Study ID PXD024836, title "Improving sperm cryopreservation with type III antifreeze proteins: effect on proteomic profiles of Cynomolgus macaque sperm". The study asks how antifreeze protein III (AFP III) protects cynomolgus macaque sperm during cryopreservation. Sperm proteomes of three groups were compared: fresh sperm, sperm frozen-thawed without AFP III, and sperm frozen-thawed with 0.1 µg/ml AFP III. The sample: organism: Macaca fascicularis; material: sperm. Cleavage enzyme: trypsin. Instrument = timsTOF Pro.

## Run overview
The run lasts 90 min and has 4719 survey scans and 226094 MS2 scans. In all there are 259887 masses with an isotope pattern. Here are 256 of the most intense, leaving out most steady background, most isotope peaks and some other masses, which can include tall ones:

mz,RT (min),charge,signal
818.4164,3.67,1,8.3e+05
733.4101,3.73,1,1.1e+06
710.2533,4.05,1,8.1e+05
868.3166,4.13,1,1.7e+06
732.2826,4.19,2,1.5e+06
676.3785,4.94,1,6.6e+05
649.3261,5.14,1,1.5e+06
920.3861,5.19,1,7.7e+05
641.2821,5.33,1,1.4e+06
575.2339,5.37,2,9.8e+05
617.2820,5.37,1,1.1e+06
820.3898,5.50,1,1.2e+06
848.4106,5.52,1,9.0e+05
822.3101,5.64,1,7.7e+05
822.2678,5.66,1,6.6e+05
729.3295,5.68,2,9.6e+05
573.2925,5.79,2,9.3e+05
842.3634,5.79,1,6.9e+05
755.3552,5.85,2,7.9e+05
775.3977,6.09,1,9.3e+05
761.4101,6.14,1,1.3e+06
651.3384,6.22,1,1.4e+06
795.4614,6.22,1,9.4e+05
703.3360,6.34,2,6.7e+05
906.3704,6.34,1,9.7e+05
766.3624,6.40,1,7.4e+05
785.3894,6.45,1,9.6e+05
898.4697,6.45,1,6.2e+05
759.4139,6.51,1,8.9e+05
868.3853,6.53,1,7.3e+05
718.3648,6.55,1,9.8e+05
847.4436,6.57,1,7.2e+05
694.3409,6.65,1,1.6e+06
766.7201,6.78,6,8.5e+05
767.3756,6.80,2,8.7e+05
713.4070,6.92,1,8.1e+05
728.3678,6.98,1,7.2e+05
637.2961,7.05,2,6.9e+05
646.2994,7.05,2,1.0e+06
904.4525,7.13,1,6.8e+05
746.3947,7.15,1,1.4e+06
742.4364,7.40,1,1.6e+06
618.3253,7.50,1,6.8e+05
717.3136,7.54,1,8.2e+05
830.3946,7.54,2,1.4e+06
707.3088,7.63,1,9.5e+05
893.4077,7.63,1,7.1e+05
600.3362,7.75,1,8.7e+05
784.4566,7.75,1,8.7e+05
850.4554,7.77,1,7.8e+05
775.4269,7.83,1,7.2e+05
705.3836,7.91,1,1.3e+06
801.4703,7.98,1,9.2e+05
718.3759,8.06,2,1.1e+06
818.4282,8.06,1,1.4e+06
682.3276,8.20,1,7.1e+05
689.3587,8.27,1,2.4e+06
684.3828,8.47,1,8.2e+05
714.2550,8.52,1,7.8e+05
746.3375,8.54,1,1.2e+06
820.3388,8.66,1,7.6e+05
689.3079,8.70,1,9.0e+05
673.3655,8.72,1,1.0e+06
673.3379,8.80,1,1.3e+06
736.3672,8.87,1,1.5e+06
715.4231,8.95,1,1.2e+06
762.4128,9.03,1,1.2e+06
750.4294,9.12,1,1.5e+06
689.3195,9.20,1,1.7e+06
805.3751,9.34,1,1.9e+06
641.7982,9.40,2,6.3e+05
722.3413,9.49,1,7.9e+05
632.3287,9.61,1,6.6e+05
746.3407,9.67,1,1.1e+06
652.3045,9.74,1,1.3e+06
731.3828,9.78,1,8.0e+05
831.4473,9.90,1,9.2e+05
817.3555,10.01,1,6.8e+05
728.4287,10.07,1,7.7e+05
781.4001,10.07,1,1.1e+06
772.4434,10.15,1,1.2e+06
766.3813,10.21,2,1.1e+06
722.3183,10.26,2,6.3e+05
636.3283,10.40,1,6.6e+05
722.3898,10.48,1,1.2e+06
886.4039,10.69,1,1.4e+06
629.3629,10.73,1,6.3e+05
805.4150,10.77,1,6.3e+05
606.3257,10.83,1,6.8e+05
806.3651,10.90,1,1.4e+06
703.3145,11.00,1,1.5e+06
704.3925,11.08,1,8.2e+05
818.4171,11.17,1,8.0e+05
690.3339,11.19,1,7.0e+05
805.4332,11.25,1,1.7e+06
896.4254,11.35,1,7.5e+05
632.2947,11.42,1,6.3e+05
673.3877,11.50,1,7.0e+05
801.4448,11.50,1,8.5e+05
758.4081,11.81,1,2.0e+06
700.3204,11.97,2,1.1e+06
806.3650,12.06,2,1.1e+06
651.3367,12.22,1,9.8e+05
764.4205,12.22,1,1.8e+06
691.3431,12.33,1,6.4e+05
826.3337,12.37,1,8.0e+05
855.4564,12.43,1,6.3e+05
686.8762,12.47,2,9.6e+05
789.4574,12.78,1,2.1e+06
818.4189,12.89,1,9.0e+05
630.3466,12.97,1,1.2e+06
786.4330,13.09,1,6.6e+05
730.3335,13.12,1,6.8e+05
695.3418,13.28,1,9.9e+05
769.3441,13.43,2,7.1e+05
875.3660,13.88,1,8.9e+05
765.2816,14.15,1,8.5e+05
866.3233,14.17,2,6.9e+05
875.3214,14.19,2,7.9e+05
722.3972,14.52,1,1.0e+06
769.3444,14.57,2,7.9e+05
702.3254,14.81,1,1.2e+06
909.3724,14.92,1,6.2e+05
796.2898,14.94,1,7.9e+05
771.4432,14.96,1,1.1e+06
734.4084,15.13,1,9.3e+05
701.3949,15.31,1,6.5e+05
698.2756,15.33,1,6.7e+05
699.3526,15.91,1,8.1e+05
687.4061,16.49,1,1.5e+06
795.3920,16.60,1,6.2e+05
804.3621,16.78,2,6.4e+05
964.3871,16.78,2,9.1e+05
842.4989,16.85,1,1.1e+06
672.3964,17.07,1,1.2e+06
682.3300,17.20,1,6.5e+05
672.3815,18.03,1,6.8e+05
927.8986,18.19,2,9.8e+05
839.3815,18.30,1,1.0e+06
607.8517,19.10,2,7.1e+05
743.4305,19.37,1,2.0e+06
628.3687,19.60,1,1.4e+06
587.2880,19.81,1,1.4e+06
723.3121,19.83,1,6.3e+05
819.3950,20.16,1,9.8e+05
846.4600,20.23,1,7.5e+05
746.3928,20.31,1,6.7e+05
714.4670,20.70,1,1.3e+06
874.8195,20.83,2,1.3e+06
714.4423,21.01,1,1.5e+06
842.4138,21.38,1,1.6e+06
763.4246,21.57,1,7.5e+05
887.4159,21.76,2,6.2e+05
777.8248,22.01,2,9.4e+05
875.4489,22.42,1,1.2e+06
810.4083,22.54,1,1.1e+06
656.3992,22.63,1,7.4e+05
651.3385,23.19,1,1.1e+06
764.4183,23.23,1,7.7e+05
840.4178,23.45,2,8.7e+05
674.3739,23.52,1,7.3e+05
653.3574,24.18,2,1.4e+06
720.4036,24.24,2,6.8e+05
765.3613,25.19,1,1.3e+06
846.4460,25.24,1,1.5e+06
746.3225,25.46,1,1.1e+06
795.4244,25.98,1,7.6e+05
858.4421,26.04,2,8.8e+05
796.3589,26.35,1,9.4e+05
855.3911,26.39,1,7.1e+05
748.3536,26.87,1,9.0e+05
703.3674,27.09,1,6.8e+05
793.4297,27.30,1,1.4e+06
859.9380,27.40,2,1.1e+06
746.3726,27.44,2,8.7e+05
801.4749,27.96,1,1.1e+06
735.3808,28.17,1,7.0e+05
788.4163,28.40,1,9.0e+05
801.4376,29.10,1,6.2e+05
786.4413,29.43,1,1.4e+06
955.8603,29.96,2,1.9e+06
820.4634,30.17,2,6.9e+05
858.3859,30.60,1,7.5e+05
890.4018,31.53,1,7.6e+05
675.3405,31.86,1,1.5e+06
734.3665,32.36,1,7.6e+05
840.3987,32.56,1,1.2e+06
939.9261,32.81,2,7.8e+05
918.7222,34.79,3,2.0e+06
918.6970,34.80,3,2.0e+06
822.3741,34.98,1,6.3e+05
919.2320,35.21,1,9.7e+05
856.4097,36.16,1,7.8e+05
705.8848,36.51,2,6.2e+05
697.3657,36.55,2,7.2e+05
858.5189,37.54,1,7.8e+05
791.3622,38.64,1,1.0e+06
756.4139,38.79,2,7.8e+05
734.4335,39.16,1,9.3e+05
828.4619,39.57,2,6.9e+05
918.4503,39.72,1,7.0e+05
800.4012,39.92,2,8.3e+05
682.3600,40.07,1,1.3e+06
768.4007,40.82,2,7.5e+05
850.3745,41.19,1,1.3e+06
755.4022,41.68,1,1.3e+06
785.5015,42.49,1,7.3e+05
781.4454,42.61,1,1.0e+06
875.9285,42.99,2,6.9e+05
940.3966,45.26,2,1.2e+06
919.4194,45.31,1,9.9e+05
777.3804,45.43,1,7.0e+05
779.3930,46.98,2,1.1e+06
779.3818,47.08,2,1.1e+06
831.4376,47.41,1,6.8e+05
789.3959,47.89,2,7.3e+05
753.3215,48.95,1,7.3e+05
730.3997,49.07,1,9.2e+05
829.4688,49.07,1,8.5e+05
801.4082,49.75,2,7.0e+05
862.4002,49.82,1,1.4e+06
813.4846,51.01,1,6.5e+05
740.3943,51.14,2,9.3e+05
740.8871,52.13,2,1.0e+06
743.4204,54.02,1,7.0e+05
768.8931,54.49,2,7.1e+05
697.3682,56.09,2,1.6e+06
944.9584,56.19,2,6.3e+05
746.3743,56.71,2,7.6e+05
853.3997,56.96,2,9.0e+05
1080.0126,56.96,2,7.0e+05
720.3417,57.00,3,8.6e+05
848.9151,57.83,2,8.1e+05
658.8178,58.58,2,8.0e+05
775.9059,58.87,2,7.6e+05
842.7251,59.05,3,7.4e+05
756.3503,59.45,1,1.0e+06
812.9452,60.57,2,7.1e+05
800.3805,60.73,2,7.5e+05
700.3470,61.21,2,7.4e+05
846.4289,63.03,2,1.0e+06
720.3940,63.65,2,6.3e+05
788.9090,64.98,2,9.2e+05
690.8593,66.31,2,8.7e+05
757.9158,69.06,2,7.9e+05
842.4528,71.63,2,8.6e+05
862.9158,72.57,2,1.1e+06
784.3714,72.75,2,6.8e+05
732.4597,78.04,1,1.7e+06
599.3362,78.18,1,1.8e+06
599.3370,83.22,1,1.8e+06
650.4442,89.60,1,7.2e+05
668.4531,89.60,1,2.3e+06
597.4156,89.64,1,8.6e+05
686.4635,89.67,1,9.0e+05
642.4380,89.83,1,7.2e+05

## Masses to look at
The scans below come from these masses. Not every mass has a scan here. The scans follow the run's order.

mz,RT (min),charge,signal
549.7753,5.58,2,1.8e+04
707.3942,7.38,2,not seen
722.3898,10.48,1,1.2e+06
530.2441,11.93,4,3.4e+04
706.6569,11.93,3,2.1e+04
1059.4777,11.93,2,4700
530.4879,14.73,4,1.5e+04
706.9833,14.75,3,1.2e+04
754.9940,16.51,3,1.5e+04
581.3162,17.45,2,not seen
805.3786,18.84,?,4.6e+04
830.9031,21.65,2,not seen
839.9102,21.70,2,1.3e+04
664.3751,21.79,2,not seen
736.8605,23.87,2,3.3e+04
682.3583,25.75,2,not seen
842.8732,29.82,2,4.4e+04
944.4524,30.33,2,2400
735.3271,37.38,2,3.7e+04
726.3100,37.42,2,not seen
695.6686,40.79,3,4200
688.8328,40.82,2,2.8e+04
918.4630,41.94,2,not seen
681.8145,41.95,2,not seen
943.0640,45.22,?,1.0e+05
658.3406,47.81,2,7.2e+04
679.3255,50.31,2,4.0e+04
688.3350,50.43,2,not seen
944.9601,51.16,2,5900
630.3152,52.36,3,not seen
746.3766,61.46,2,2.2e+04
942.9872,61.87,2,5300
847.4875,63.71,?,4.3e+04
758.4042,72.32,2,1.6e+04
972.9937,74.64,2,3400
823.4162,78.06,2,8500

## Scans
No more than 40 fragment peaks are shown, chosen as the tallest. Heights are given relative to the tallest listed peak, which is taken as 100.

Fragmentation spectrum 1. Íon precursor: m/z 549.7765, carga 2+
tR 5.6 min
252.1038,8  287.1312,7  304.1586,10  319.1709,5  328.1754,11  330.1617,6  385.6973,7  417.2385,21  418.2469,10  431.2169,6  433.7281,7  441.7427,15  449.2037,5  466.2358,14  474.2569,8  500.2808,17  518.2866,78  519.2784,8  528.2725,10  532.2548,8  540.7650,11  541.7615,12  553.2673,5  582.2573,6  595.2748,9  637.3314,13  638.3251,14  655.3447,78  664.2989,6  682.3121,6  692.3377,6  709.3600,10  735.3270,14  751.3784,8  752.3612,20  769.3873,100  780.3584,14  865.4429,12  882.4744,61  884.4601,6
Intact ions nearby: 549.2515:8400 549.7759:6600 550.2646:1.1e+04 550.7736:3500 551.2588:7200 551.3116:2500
Call: SEINHTIER (confidence 0.99)
Peaks accounted for: 287.13 [y2-NH3]; 304.16 [y2]; 319.17 [y5-H2O²⁺]; 328.18 [y5²⁺]; 330.16 [b3]; 417.24 [y3]; 441.74 [y7²⁺]; 466.24 [int(INHT)]; 500.28 [y4-H2O]; 518.29 [y4]; 540.77 [precursor-H2O²⁺]; 637.33 [y5-H2O]; 638.33 [y5-NH3]; 655.34 [y5]; 664.30 [b6-H2O]; 682.31 [b6]; 751.38 [y6-H2O]; 752.36 [y6-NH3]; 769.39 [y6]; 865.44 [y7-NH3]; 882.47 [y7]

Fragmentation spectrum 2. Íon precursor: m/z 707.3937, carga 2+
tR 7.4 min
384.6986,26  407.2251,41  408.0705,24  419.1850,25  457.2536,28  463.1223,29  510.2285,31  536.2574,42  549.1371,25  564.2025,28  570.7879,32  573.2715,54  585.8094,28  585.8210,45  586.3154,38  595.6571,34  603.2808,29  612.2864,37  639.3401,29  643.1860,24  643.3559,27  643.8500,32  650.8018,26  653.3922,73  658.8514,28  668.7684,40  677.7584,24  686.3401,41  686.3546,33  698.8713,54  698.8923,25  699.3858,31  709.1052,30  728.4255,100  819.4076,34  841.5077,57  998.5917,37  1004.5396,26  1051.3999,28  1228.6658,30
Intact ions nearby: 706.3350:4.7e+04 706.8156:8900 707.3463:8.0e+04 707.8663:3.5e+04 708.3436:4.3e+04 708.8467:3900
Call: KGC[Carbamidomethyl]AGVITLNRPK (confidence 0.90)
Peaks accounted for: 573.27 [b6]; 585.82 [b11²⁺]; 643.36 [y12²⁺]; 686.35 [b7]; 698.89 [precursor-NH3²⁺]; 728.43 [y6]; 841.51 [y7]; 1228.67 [y11]

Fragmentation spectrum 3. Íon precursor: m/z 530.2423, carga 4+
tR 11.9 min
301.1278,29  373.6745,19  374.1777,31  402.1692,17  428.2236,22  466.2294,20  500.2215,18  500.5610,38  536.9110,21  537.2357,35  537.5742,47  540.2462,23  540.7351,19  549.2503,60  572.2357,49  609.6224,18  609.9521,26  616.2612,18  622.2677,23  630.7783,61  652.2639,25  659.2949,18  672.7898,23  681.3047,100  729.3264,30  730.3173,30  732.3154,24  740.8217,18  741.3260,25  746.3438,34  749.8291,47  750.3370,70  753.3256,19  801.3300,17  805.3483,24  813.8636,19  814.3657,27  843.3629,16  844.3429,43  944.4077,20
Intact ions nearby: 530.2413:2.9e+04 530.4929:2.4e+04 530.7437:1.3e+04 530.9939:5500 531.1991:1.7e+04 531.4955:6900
Call: GSFSIQHTYHVDANDRDR (confidence 0.90)
Peaks accounted for: 301.13 [int(YH)]; 373.67 [y6²⁺]; 402.17 [int(HTY)]; 428.22 [y3-H2O]; 500.22 [y12³⁺]; 540.25 [y9-H2O²⁺]; 540.74 [y9-NH3²⁺]; 549.25 [y9²⁺]; 609.62 [y15³⁺]; 609.95 [y15³⁺ isotope]; 622.27 [y10-NH3²⁺]; 630.78 [y10²⁺]; 672.79 [y11-NH3²⁺]; 681.30 [y11²⁺]; 729.33 [y6-NH3]; 740.82 [y12-H2O²⁺]; 741.33 [y12-NH3²⁺]; 746.34 [y6]; 749.83 [y12²⁺]; 750.34 [y12²⁺ isotope]; 805.35 [y13-NH3²⁺]; 813.86 [y13²⁺]; 814.37 [y13²⁺ isotope]; 843.36 [y7-H2O]; 844.34 [y7-NH3]

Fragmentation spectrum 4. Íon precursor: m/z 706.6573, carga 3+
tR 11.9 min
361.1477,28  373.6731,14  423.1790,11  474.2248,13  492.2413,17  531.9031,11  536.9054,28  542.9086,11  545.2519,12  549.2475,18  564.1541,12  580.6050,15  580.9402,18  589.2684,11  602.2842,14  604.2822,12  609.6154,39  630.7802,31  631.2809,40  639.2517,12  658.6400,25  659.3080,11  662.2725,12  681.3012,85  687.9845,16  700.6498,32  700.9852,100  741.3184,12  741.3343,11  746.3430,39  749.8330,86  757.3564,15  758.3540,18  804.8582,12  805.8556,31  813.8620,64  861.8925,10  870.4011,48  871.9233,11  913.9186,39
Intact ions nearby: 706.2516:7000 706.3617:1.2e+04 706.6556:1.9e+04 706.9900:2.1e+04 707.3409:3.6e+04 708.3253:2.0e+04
The same neutral mass as scan 3, in a different charge state and at about the same time. Recurring here: scan 3's y6, y6²⁺, y9²⁺, y10²⁺, y11²⁺, y12²⁺, y13²⁺ and y15³⁺.
Call: GSFSIQHTYHVDANDRDR (confidence 0.90)
Peaks accounted for: 361.15 [b4-H2O]; 373.67 [y6²⁺]; 474.22 [b5-H2O]; 492.24 [b5]; 549.25 [y9²⁺]; 602.28 [b6-H2O]; 609.62 [y15³⁺]; 630.78 [y10²⁺]; 631.28 [y10²⁺ isotope]; 658.64 [y16³⁺]; 681.30 [y11²⁺]; 700.65 [precursor-H2O³⁺]; 700.99 [precursor-NH3³⁺]; 741.32 [y12-NH3²⁺]; 746.34 [y6]; 749.83 [y12²⁺]; 757.36 [b7]; 804.86 [y13-H2O²⁺]; 813.86 [y13²⁺]; 861.89 [y14-NH3²⁺]; 870.40 [y14²⁺]; 913.92 [y15²⁺]

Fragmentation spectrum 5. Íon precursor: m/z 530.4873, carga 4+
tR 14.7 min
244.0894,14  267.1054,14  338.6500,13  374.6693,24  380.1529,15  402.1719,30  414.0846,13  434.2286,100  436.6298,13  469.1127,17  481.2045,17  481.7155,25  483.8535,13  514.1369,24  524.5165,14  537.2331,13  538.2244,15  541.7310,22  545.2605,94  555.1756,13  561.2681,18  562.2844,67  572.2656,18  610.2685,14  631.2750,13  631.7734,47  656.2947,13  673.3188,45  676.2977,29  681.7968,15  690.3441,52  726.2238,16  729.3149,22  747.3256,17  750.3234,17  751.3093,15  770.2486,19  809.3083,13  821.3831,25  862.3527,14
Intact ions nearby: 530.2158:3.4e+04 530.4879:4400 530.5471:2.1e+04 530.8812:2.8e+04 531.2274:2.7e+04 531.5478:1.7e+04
Relative to scan 4, the neutral mass is about 0.97 Da heavier. Moved by the same mass, divided by the ion's charge: that scan's y6 to 747.33, y10²⁺ to 631.28, y11²⁺ to 681.80, y12²⁺ to 750.32.
Call: GSFSIQHTYHVDAN[Deamidated]DRDR (confidence 0.85)
Peaks accounted for: 338.65 [y5²⁺]; 561.27 [y4]; 631.28 [y10²⁺]; 676.30 [y5]; 681.80 [y11²⁺]; 729.31 [y6-H2O]; 747.33 [y6]; 750.32 [y12²⁺]; 862.35 [y7]

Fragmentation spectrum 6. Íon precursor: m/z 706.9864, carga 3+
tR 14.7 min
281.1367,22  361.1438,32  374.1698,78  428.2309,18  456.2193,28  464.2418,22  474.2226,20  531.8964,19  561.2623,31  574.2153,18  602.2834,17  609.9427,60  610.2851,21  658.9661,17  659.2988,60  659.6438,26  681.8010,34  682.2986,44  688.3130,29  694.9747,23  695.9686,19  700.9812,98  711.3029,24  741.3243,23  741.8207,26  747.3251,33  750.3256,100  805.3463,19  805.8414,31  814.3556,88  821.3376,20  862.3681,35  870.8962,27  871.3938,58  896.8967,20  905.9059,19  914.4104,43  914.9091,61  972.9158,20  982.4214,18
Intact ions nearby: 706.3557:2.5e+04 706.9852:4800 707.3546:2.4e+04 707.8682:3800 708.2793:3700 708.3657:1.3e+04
The same neutral mass as scan 5, at another charge and at about the same time. The peaks in common include scan 5's y4, y6, y11²⁺ and y12²⁺.
Call: GSFSIQHTYHVDAN[Deamidated]DRDR (confidence 0.98)
Peaks accounted for: 281.14 [y4²⁺]; 361.14 [b4-H2O]; 374.17 [y6²⁺]; 428.23 [y3-H2O]; 474.22 [b5-H2O]; 561.26 [y4]; 602.28 [b6-H2O]; 609.94 [y15³⁺]; 658.97 [y16³⁺]; 681.80 [y11²⁺]; 682.30 [y11²⁺ isotope]; 700.98 [precursor-H2O³⁺]; 741.32 [y12-H2O²⁺]; 741.82 [y12-NH3²⁺]; 747.33 [y6]; 750.33 [y12²⁺]; 805.35 [y13-H2O²⁺]; 805.84 [y13-NH3²⁺]; 814.36 [y13²⁺]; 870.90 [y14²⁺]; 905.91 [y15-NH3²⁺]; 914.41 [y15²⁺]; 914.91 [y15²⁺ isotope]; 972.92 [b17²⁺]

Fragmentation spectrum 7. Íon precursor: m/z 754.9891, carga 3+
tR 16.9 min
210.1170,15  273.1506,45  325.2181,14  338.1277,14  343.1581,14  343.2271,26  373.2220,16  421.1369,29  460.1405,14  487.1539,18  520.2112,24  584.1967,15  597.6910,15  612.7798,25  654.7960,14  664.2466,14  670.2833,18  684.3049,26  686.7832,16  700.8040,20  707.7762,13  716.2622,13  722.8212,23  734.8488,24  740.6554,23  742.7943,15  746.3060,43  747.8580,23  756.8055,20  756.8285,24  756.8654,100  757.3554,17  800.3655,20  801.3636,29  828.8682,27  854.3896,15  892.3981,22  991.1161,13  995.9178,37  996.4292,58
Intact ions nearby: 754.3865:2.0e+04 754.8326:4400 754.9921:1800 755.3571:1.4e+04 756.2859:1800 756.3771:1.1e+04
Call: TK[Carbamyl]SC[Carbamidomethyl]SGVEFSTSGHAYTDTGK (confidence 0.35)
Peaks accounted for: 273.15 [b2]; 343.16 [b3-NH3]; 520.21 [b4]; 612.78 [y12²⁺]; 684.30 [y6]; 746.31 [b7-NH3]; 800.37 [y15²⁺]; 828.87 [y16²⁺]; 892.40 [b8]; 995.92 [y19²⁺]

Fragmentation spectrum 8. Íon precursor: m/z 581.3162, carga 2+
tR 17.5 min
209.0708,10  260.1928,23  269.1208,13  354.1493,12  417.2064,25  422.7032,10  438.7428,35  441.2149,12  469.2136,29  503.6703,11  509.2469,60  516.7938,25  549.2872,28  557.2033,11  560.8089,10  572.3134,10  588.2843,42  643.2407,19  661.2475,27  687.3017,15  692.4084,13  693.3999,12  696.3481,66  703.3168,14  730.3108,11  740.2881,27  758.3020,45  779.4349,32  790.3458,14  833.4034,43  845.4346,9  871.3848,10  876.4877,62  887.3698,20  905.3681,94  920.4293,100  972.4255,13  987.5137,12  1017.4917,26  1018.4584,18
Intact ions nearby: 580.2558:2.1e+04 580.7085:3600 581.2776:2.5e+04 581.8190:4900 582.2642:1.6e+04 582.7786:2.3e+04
Call: ERPSVYLAAR (confidence 0.99)
Peaks accounted for: 269.12 [b2-NH3]; 438.74 [y8²⁺]; 516.79 [y9²⁺]; 572.31 [precursor-H2O²⁺]; 692.41 [y6]; 779.43 [y7]; 845.43 [b7]; 876.49 [y8]; 987.51 [b9]

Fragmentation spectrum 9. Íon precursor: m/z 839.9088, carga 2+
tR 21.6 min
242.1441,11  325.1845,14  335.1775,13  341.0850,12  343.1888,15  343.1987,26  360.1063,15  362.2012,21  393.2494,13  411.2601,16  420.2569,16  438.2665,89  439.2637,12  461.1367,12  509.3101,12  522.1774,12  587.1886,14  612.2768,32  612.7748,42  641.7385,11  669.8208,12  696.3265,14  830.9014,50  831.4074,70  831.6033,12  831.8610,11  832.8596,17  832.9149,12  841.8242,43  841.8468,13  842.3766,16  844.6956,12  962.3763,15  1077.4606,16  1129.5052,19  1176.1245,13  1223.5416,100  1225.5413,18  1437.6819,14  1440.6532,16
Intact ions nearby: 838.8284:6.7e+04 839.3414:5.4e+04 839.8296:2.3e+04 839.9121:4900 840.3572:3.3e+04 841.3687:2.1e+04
Call: QITIPSQEQEYSQK (confidence 0.90)
Peaks accounted for: 242.14 [b2]; 325.18 [b3-H2O]; 343.20 [b3]; 362.20 [y3]; 438.27 [b4-H2O]; 612.28 [y10²⁺]; 612.77 [y10²⁺ isotope]; 830.90 [precursor-H2O²⁺]; 831.41 [precursor-NH3²⁺]; 1223.54 [y10]; 1437.68 [y12]

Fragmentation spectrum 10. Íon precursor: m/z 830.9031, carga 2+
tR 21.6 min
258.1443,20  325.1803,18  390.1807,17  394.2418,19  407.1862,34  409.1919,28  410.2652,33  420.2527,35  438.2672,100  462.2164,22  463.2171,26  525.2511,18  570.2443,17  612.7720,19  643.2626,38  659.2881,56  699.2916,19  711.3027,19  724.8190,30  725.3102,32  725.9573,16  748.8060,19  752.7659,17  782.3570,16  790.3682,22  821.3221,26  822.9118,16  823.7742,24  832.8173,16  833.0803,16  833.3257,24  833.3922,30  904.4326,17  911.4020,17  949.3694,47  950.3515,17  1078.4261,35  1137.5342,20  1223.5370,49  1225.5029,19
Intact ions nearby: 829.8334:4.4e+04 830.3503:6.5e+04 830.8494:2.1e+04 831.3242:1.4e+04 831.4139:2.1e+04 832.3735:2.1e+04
Call: QIT[Dehydrated]IPSQEQEYSQK (confidence 0.35)
Peaks accounted for: 258.14 [y2-NH3]; 420.25 [b4-H2O]; 438.27 [b4]; 699.29 [int(PSQEQE)]; 782.36 [y6]; 911.40 [y7]; 1223.54 [y10]

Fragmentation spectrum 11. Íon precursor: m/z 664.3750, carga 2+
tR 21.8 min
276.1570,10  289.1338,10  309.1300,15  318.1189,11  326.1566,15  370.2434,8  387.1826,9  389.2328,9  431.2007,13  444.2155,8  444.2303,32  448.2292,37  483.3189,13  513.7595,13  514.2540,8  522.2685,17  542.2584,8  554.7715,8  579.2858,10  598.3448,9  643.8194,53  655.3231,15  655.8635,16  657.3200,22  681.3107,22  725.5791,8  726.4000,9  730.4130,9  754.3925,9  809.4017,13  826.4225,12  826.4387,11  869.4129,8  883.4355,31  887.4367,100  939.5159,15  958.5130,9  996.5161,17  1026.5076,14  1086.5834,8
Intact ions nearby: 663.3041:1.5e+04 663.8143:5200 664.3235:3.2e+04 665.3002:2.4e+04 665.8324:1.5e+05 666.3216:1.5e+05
Call: KLQLDNNIIEK (confidence 0.99)
Peaks accounted for: 276.16 [y2]; 370.24 [b3]; 389.23 [y3]; 598.34 [b5]; 655.86 [precursor-NH3²⁺]; 730.41 [y6]; 809.40 [b7-NH3]; 826.44 [b7]; 939.52 [b8]; 958.51 [y8]; 1086.58 [y9]

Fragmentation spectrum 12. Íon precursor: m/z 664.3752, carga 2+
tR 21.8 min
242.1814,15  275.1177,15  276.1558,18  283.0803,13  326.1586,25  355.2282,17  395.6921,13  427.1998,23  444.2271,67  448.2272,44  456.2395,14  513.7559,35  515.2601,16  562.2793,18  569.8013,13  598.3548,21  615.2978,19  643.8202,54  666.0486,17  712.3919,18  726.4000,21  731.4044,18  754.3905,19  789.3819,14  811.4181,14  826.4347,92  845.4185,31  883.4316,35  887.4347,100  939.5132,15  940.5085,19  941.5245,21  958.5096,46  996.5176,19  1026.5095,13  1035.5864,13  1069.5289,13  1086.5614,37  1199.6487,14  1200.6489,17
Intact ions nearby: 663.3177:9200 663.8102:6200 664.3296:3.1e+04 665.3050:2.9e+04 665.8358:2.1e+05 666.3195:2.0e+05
The same precursor as scan 11 and at about the same time. Recurring here: scan 11's b5, b7, b8, y2, y8 and y9.
Call: KLQLDNNIIEK (confidence 0.99)
Peaks accounted for: 242.18 [b2]; 276.16 [y2]; 355.23 [int(LQL)]; 598.35 [b5]; 712.39 [b6]; 826.43 [b7]; 845.42 [y7]; 939.51 [b8]; 940.51 [y8-H2O]; 958.51 [y8]; 1035.59 [b9-NH3]; 1069.53 [y9-NH3]; 1086.56 [y9]; 1199.65 [y10]; 1200.65 [y10 isotope]

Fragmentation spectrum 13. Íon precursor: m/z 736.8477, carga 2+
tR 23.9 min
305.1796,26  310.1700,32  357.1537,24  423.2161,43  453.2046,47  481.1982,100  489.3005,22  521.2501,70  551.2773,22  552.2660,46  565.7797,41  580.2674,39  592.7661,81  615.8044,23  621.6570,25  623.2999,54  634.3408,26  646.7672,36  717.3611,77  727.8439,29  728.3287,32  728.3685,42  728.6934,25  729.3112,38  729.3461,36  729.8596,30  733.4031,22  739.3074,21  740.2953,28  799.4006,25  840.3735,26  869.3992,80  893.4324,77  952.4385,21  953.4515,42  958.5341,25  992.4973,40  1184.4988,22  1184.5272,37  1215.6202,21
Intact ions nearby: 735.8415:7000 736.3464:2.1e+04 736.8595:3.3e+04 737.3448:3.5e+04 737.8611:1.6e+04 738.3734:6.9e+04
Call: DLN[Deamidated]HVC[Carbamidomethyl]VISETGK (confidence 0.80)
Peaks accounted for: 305.18 [y3]; 453.20 [a4]; 481.20 [b4]; 521.25 [y5]; 580.27 [b5]; 634.34 [y6]; 727.84 [precursor-H2O²⁺]; 728.33 [precursor-NH3²⁺]; 733.40 [y7]; 740.30 [b6]; 893.43 [y8]; 952.44 [b8]; 992.50 [y9]

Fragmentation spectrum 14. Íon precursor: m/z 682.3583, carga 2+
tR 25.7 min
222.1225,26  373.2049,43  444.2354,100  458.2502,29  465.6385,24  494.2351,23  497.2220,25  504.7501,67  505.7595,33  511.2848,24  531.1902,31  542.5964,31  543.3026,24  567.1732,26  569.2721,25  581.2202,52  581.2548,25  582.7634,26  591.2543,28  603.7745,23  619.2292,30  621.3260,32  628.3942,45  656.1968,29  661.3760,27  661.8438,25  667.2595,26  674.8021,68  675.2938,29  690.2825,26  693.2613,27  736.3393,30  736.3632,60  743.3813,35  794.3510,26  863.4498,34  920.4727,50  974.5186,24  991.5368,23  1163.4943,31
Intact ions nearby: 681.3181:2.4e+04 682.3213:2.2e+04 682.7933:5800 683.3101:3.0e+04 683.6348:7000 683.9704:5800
Call: LLEHQDAIAPEK (confidence 0.99)
Peaks accounted for: 373.20 [y3]; 444.24 [y4]; 504.75 [y9²⁺]; 569.27 [y10²⁺]; 621.33 [b5]; 736.36 [b6]; 743.38 [y7]; 920.47 [b8]

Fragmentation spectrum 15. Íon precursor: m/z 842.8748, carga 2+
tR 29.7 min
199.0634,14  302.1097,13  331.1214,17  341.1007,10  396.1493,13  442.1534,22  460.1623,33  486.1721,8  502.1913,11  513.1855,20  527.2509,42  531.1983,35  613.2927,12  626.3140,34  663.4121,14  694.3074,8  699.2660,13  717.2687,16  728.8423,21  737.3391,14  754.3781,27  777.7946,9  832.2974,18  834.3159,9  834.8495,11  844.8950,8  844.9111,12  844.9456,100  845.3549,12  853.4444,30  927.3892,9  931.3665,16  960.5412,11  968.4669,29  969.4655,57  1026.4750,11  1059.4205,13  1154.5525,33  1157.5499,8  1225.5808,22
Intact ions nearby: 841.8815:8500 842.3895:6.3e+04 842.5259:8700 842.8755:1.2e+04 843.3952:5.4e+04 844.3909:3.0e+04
Call: GGDTEAWDVQVHDQK (confidence 0.99)
Peaks accounted for: 302.11 [int(WD)]; 331.12 [b4]; 442.15 [b5-H2O]; 460.16 [b5]; 513.19 [b6-H2O]; 527.25 [y4]; 531.20 [b6]; 613.29 [y10²⁺]; 626.31 [y5]; 699.27 [b7-H2O]; 717.27 [b7]; 737.34 [y6-NH3]; 754.38 [y6]; 832.30 [b8]; 853.44 [y7]; 931.37 [b9]; 968.47 [y8]; 1059.42 [b10]; 1154.55 [y9]; 1225.58 [y10]

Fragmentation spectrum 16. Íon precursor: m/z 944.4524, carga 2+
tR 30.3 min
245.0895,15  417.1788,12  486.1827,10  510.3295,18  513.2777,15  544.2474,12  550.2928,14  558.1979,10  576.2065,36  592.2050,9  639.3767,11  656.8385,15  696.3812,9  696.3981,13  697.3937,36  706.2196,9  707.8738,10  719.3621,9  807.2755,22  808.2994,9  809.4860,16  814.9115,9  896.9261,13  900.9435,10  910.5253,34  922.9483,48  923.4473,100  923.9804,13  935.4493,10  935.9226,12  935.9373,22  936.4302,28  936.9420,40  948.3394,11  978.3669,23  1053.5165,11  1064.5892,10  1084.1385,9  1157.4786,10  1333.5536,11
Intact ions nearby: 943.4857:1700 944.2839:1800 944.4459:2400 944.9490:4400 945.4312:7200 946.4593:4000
Call: SEEETC[Carbamidomethyl]AK[Carbamyl]TLGEHIIK (confidence 0.40)
Peaks accounted for: 510.33 [y4]; 558.20 [b5-H2O]; 576.21 [b5]; 639.38 [y5]; 656.84 [y11²⁺]; 696.40 [y6]; 807.28 [b7]; 809.49 [y7]; 900.94 [y15²⁺]; 910.53 [y8]; 935.45 [precursor-H2O²⁺]; 935.94 [precursor-NH3²⁺]; 978.37 [b8]; 1064.59 [y9-NH3]

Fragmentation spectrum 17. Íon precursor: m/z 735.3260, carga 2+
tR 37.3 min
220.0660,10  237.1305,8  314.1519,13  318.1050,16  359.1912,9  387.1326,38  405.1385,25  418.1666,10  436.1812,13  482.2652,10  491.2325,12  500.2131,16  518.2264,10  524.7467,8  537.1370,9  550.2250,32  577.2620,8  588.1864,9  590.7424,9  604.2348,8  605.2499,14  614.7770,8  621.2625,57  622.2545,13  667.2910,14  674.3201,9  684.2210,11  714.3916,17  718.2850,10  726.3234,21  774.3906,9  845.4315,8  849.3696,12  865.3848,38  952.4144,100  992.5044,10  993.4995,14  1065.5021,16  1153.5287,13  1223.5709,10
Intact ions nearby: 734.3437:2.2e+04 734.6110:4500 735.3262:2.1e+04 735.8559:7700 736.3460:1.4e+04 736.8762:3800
Call: MDASLSMLANC[Carbamidomethyl]EK (confidence 0.90)
Peaks accounted for: 318.11 [b3]; 359.19 [int(ASLS)]; 387.13 [b4-H2O]; 405.14 [b4]; 418.17 [y3-H2O]; 436.18 [y3]; 500.21 [b5-H2O]; 518.23 [b5]; 524.75 [y9-NH3²⁺]; 550.23 [y4]; 577.26 [a6]; 604.23 [y5-NH3]; 605.25 [b6]; 621.26 [y5]; 718.29 [b7-H2O]; 726.32 [precursor-H2O²⁺]; 849.37 [b8]; 865.38 [y7]; 952.41 [y8]; 1065.50 [y9]; 1223.57 [y11]

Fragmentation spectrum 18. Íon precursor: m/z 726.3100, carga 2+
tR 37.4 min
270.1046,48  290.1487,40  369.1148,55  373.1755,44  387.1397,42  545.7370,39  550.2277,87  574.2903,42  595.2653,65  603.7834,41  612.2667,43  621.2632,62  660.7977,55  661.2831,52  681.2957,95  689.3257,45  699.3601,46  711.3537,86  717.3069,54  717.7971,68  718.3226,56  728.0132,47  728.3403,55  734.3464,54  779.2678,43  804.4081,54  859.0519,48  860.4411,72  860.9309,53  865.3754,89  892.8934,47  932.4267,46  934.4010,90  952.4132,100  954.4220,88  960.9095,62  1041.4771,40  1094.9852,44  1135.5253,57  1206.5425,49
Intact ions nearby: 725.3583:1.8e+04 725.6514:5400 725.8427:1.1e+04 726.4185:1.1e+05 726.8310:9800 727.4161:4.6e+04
Compared with scan 17, this peptide measures about 18.03 Da lighter. The peaks in common include that scan's y4, y5, y7 and y8.
Call: MD[Dehydrated]ASLSMLANC[Carbamidomethyl]EK (confidence 0.50); MDAS[Dehydrated]LSMLANC[Carbamidomethyl]EK (confidence 0.25); MDASLS[Dehydrated]MLANC[Carbamidomethyl]EK (confidence 0.10)
The peaks do not settle the modification site.
Peaks accounted for (top candidate): 550.23 [y4]; 603.78 [y11-NH3²⁺]; 621.26 [y5]; 660.80 [y12²⁺]; 717.31 [precursor-H2O²⁺]; 717.80 [precursor-NH3²⁺]; 734.35 [y6]; 865.38 [y7]; 934.40 [y8-H2O]; 952.41 [y8]; 1206.54 [y11-NH3]

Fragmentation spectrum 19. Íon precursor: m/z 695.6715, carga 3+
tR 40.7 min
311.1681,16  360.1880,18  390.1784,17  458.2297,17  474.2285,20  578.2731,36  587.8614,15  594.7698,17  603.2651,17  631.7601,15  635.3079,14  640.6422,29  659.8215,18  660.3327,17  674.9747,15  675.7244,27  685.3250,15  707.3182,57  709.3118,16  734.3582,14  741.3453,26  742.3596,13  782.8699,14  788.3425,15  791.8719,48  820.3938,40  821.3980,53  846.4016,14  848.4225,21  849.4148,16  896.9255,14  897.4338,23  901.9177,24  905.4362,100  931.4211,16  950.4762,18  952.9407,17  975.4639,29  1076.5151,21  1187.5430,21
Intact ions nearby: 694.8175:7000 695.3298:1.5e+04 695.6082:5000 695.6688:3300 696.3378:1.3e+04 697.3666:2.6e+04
Call: FQNLTYLEQQLEEHHR (confidence 0.99)
Peaks accounted for: 390.18 [b3]; 578.27 [y4]; 594.77 [y9-NH3²⁺]; 659.82 [y10²⁺]; 707.32 [y5]; 741.35 [y11²⁺]; 782.87 [y12-H2O²⁺]; 791.87 [y12²⁺]; 820.39 [y6]; 848.42 [y13²⁺]; 896.93 [y14-NH3²⁺]; 897.43 [y14-NH3²⁺ isotope]; 905.44 [y14²⁺]; 931.42 [y7-NH3]; 1076.52 [y8]; 1187.54 [y9-H2O]

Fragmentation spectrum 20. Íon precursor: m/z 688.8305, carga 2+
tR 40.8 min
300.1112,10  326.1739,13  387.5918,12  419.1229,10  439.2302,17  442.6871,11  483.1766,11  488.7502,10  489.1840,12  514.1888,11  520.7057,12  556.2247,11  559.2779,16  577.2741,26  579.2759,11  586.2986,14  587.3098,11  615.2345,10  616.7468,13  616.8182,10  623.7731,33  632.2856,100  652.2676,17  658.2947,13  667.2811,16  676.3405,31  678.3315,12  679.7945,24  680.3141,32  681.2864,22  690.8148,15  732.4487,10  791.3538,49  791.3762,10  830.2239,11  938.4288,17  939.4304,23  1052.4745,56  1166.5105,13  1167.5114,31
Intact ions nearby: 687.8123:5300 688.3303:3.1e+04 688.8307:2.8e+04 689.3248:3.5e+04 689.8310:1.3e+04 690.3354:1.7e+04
Call: LPNNFDVEAAMR (confidence 0.99)
Peaks accounted for: 439.23 [b4]; 577.27 [y5]; 586.30 [b5]; 623.77 [y11-NH3²⁺]; 632.29 [y11²⁺]; 676.34 [y6]; 680.31 [precursor-NH3²⁺]; 791.38 [y7]; 938.43 [y8]; 1052.47 [y9]; 1166.51 [y10]

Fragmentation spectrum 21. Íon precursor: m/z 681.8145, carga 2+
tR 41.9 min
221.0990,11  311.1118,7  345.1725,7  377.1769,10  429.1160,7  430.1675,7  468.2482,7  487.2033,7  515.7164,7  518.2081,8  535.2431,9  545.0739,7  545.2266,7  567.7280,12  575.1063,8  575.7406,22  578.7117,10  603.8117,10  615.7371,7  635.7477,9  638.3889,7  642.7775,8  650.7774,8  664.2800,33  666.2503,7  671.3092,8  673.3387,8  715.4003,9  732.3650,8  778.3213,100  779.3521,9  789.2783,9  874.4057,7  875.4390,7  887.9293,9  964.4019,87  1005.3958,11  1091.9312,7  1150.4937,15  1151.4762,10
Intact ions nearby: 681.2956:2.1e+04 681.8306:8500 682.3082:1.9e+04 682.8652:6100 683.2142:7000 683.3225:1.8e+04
Call: VLWWNESADSR (confidence 0.99)
Peaks accounted for: 377.18 [y3]; 430.17 [int(WNE)]; 487.20 [int(WWN)]; 518.21 [y5-NH3]; 535.24 [y5]; 575.74 [y9²⁺]; 664.28 [y6]; 778.32 [y7]; 964.40 [y8]; 1150.49 [y9]

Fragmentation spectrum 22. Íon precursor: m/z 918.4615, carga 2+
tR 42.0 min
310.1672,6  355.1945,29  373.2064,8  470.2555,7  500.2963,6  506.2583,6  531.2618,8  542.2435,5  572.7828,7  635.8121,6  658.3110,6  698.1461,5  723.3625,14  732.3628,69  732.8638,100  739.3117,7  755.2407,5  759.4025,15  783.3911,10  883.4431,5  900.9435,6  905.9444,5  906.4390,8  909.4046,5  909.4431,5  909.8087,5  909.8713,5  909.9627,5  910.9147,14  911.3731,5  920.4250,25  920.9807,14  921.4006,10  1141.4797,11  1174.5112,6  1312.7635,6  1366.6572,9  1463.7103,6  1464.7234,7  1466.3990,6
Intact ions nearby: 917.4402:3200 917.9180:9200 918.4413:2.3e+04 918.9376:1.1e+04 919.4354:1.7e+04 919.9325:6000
Call: AVTTPPPSYYPYPNLR (confidence 0.60)
Peaks accounted for: 355.19 [b4-H2O]; 373.21 [b4]; 470.26 [b5]; 723.36 [y12-H2O²⁺]; 732.36 [y12²⁺]; 732.86 [y12²⁺ isotope]; 759.40 [y6]; 909.44 [precursor-H2O²⁺]; 1366.66 [y11]; 1463.71 [y12]; 1464.72 [y12 isotope]

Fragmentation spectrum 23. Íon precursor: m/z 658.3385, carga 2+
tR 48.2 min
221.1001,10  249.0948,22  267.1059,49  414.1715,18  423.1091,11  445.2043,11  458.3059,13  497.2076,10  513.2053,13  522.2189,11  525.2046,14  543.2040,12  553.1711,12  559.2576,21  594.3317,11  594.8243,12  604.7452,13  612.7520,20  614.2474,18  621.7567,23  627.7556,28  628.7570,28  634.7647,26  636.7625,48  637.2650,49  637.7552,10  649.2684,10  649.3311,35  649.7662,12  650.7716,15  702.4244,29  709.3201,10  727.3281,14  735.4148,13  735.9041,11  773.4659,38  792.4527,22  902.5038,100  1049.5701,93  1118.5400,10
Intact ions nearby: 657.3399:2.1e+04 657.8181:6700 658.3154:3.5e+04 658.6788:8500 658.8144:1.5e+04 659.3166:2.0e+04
Call: EHFEAIMAVLR (confidence 0.99)
Peaks accounted for: 249.09 [b2-H2O]; 267.11 [b2]; 414.17 [b3]; 445.20 [int(EAIM)]; 458.31 [y4]; 525.20 [b4-H2O]; 543.20 [b4]; 614.25 [b5]; 649.33 [precursor-H2O²⁺]; 702.42 [y6]; 709.32 [b6-H2O]; 727.33 [b6]; 773.47 [y7]; 902.50 [y8]; 1049.57 [y9]

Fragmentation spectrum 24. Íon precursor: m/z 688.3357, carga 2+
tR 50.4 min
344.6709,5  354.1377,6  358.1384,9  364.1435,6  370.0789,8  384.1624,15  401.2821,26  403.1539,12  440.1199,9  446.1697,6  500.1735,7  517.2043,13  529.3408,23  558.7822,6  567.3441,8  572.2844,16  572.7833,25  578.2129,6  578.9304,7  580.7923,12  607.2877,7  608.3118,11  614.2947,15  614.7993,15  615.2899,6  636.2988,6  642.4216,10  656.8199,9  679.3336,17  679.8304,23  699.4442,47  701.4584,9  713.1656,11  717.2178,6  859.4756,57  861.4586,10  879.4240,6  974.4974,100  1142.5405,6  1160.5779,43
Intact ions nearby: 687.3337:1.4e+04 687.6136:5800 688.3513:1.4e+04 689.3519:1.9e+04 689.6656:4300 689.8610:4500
Call: NTWDC[Carbamidomethyl]GLQILR (confidence 0.99)
Peaks accounted for: 384.16 [b3-H2O]; 401.28 [y3]; 446.17 [int(DC[Carbamidomethyl]GL)]; 500.17 [b4-NH3]; 517.20 [b4]; 529.34 [y4]; 572.28 [y9-NH3²⁺]; 580.79 [y9²⁺]; 642.42 [y5]; 679.33 [precursor-H2O²⁺]; 679.83 [precursor-NH3²⁺]; 699.44 [y6]; 717.22 [b6-NH3]; 859.48 [y7]; 974.50 [y8]; 1160.58 [y9]

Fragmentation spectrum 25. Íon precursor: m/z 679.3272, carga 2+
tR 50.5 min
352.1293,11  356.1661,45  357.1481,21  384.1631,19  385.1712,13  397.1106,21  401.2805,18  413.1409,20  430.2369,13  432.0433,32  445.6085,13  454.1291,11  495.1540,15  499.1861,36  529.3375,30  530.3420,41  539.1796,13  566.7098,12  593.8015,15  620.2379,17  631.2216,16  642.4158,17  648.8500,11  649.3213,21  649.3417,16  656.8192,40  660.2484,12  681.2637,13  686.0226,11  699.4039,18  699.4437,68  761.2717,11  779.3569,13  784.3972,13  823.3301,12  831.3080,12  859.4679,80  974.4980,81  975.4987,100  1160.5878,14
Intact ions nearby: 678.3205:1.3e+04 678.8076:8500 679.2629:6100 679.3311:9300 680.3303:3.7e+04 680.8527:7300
Against scan 24, the neutral mass is about 18.02 Da lighter. Recurring here: that scan's y3, y4, y5, y6, y7, y8 and y9. Moved by the same mass: that scan's b4 to 499.19.
Call: NT[Dehydrated]WDC[Carbamidomethyl]GLQILR (confidence 0.85)
Peaks accounted for: 356.17 [a3]; 384.16 [b3]; 401.28 [y3]; 430.24 [y7²⁺]; 499.19 [b4]; 529.34 [y4]; 642.42 [y5]; 699.44 [y6]; 859.47 [y7]; 974.50 [y8]; 1160.59 [y9]

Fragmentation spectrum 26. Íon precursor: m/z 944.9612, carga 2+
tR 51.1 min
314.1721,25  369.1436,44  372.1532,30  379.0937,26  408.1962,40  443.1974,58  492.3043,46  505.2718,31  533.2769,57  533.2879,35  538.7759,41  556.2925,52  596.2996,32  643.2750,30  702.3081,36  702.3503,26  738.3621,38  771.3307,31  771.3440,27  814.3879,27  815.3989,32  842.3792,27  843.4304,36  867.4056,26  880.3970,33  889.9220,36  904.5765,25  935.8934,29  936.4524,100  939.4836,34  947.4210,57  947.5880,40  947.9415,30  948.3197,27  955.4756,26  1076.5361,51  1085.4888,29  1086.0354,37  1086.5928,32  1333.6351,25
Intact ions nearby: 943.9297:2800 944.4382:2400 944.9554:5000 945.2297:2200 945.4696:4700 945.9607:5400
Call: LAELEEQAASADKPNFR (confidence 0.40)
Peaks accounted for: 314.17 [b3]; 533.29 [y4]; 538.78 [y10²⁺]; 556.29 [b5]; 867.41 [b8-NH3]; 936.45 [precursor-NH3²⁺]; 955.48 [b9]; 1076.54 [y10]; 1333.64 [y12]

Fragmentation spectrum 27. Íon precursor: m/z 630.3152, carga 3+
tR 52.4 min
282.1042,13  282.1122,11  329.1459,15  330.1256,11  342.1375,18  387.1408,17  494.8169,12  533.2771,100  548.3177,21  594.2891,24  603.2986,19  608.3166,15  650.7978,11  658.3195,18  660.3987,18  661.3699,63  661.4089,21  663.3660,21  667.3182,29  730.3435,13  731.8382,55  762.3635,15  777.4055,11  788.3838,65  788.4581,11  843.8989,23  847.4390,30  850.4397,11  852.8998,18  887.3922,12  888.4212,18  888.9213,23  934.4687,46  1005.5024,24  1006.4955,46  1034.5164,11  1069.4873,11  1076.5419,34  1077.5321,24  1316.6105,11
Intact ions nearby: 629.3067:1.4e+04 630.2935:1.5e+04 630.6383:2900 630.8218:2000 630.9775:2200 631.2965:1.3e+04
Call: LAELEEQAASADKPNFR (confidence 0.99)
Peaks accounted for: 533.28 [y4]; 594.29 [y11-NH3²⁺]; 658.32 [y12-H2O²⁺]; 661.37 [y5]; 667.32 [y12²⁺]; 731.84 [y13²⁺]; 788.38 [y14²⁺]; 843.90 [y15-H2O²⁺]; 847.44 [y7]; 852.90 [y15²⁺]; 888.42 [y16²⁺]; 888.92 [y16²⁺ isotope]; 934.47 [y8]; 1005.50 [y9]; 1076.54 [y10]; 1316.61 [y12-NH3]

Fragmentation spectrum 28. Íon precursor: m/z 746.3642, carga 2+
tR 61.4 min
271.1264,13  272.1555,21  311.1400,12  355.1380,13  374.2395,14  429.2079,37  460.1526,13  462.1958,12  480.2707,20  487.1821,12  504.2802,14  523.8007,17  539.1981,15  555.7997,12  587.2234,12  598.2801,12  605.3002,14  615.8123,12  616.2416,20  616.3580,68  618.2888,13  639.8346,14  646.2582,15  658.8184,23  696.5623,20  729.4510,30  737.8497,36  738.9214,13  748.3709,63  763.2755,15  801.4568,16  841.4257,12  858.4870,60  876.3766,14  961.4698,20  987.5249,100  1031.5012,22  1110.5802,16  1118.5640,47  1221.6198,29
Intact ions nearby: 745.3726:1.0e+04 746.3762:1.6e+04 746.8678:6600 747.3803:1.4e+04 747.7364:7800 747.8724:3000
Call: SANTMEEIIENLK (confidence 0.99)
Peaks accounted for: 374.24 [y3]; 616.24 [b6-H2O]; 616.36 [y5]; 658.82 [y11-NH3²⁺]; 729.45 [y6]; 737.85 [precursor-NH3²⁺]; 763.28 [b7]; 858.49 [y7]; 876.38 [b8]; 987.52 [y8]; 1118.56 [y9]

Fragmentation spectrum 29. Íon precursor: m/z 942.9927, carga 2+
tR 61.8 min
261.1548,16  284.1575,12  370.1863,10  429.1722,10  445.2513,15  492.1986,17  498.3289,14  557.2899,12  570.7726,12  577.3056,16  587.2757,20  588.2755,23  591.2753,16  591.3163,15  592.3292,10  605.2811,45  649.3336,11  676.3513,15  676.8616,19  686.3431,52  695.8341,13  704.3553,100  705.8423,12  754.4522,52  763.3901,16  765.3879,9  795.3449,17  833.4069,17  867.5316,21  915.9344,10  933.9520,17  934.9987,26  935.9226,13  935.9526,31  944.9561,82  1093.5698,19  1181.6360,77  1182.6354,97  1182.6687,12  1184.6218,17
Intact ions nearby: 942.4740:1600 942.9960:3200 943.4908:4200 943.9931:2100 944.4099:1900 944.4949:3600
Call: LFVSEGAPGC[Carbamidomethyl]LPVLAAAGR (confidence 0.90)
Peaks accounted for: 261.15 [b2]; 445.25 [y5]; 591.32 [y12²⁺]; 686.34 [b7-H2O]; 704.36 [b7]; 754.45 [y8]; 763.39 [y16²⁺]; 867.53 [y9]; 1181.64 [y12]; 1182.64 [y12 isotope]

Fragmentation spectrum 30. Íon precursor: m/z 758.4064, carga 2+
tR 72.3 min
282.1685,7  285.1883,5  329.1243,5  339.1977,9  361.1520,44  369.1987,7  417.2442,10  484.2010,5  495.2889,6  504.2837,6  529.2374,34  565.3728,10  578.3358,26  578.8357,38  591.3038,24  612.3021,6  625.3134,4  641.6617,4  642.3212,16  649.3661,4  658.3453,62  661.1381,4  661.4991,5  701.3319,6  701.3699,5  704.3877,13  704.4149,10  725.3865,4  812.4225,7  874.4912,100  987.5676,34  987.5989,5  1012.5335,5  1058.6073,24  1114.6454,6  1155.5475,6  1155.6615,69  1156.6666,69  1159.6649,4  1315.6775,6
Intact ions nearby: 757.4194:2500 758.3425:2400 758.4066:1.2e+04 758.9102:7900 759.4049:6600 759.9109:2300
Call: SLC[Carbamidomethyl]PALGLLSSLER (confidence 0.99)
Peaks accounted for: 329.12 [int(C[Carbamidomethyl]PA)]; 339.20 [int(PALG)]; 361.15 [b3]; 417.24 [y3]; 529.24 [b5]; 578.34 [y11²⁺]; 578.84 [y11²⁺ isotope]; 591.30 [y5]; 642.32 [b6]; 658.35 [y12²⁺]; 704.39 [y6]; 812.42 [b8]; 874.49 [y8]; 987.57 [y9]; 1012.53 [b10]; 1058.61 [y10]; 1155.66 [y11]; 1156.67 [y11 isotope]; 1315.68 [y12]

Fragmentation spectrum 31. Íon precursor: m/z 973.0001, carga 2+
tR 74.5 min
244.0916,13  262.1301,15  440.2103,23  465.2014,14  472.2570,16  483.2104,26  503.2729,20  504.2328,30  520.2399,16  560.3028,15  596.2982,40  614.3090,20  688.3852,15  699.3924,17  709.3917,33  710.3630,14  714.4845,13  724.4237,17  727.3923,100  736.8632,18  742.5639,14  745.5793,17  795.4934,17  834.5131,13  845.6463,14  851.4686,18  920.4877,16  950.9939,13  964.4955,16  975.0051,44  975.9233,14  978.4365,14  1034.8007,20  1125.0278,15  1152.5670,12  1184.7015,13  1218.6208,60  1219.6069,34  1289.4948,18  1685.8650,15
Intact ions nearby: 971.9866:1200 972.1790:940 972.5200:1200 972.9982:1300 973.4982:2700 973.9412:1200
Call: DQVGTLLPLWKFQNDK[Carbamyl] (confidence 0.20); DQVGTLLPLWK[Carbamyl]FQNDK (confidence 0.15)
The peaks do not settle the modification site.
Peaks accounted for (top candidate): 244.09 [b2]; 483.21 [b5-H2O]; 596.30 [b6-H2O]; 614.31 [b6]; 709.39 [b7-H2O]; 710.36 [b7-NH3]; 727.39 [b7]; 851.47 [y14²⁺]; 964.50 [precursor-NH3²⁺]; 1218.62 [y9]

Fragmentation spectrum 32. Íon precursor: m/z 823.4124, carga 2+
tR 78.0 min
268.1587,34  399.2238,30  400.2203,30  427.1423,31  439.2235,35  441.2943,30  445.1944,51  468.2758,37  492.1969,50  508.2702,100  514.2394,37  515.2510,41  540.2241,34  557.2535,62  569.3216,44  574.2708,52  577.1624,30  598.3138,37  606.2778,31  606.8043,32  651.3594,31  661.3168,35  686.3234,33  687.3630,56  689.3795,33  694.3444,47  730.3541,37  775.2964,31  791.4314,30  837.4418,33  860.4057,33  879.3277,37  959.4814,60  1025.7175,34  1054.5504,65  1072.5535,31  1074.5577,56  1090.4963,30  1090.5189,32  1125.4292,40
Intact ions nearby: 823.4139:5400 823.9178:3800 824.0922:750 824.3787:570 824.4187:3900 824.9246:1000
Call: GLPSITDFQILENQA (confidence 0.90)
Peaks accounted for: 268.16 [b3]; 468.28 [b5]; 557.25 [y5-NH3]; 569.32 [b6]; 574.27 [y5]; 687.36 [y6]; 1054.55 [b10-H2O]; 1072.55 [b10]

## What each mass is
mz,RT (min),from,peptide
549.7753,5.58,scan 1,SEINHTIER
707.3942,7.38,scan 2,KGC[Carbamidomethyl]AGVITLNRPK
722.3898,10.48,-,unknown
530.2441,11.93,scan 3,GSFSIQHTYHVDANDRDR
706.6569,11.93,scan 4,GSFSIQHTYHVDANDRDR
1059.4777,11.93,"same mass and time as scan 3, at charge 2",GSFSIQHTYHVDANDRDR
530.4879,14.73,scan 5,GSFSIQHTYHVDAN[Deamidated]DRDR
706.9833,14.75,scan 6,GSFSIQHTYHVDAN[Deamidated]DRDR
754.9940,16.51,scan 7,TK[Carbamyl]SC[Carbamidomethyl]SGVEFSTSGHAYTDTGK (only a guess)
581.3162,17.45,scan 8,ERPSVYLAAR
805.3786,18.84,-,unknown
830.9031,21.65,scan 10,QIT[Dehydrated]IPSQEQEYSQK (only a guess)
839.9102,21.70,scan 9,QITIPSQEQEYSQK
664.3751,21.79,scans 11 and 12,KLQLDNNIIEK
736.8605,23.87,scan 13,DLN[Deamidated]HVC[Carbamidomethyl]VISETGK (uncertain)
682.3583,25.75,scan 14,LLEHQDAIAPEK
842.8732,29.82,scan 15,GGDTEAWDVQVHDQK
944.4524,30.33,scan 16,SEEETC[Carbamidomethyl]AK[Carbamyl]TLGEHIIK (only a guess)
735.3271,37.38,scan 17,MDASLSMLANC[Carbamidomethyl]EK
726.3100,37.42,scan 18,MD[Dehydrated]ASLSMLANC[Carbamidomethyl]EK (site uncertain)
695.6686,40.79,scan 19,FQNLTYLEQQLEEHHR
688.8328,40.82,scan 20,LPNNFDVEAAMR
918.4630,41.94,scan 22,AVTTPPPSYYPYPNLR (uncertain)
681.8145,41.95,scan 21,VLWWNESADSR
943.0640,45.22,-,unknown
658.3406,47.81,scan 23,EHFEAIMAVLR
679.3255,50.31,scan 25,NT[Dehydrated]WDC[Carbamidomethyl]GLQILR
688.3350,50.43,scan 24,NTWDC[Carbamidomethyl]GLQILR
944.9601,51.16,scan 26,LAELEEQAASADKPNFR (only a guess)
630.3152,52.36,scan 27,LAELEEQAASADKPNFR
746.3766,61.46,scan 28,SANTMEEIIENLK
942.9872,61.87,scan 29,LFVSEGAPGC[Carbamidomethyl]LPVLAAAGR
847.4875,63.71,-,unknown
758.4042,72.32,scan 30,SLC[Carbamidomethyl]PALGLLSSLER
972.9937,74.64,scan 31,DQVGTLLPLWKFQNDK[Carbamyl] (only a guess)
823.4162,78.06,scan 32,GLPSITDFQILENQA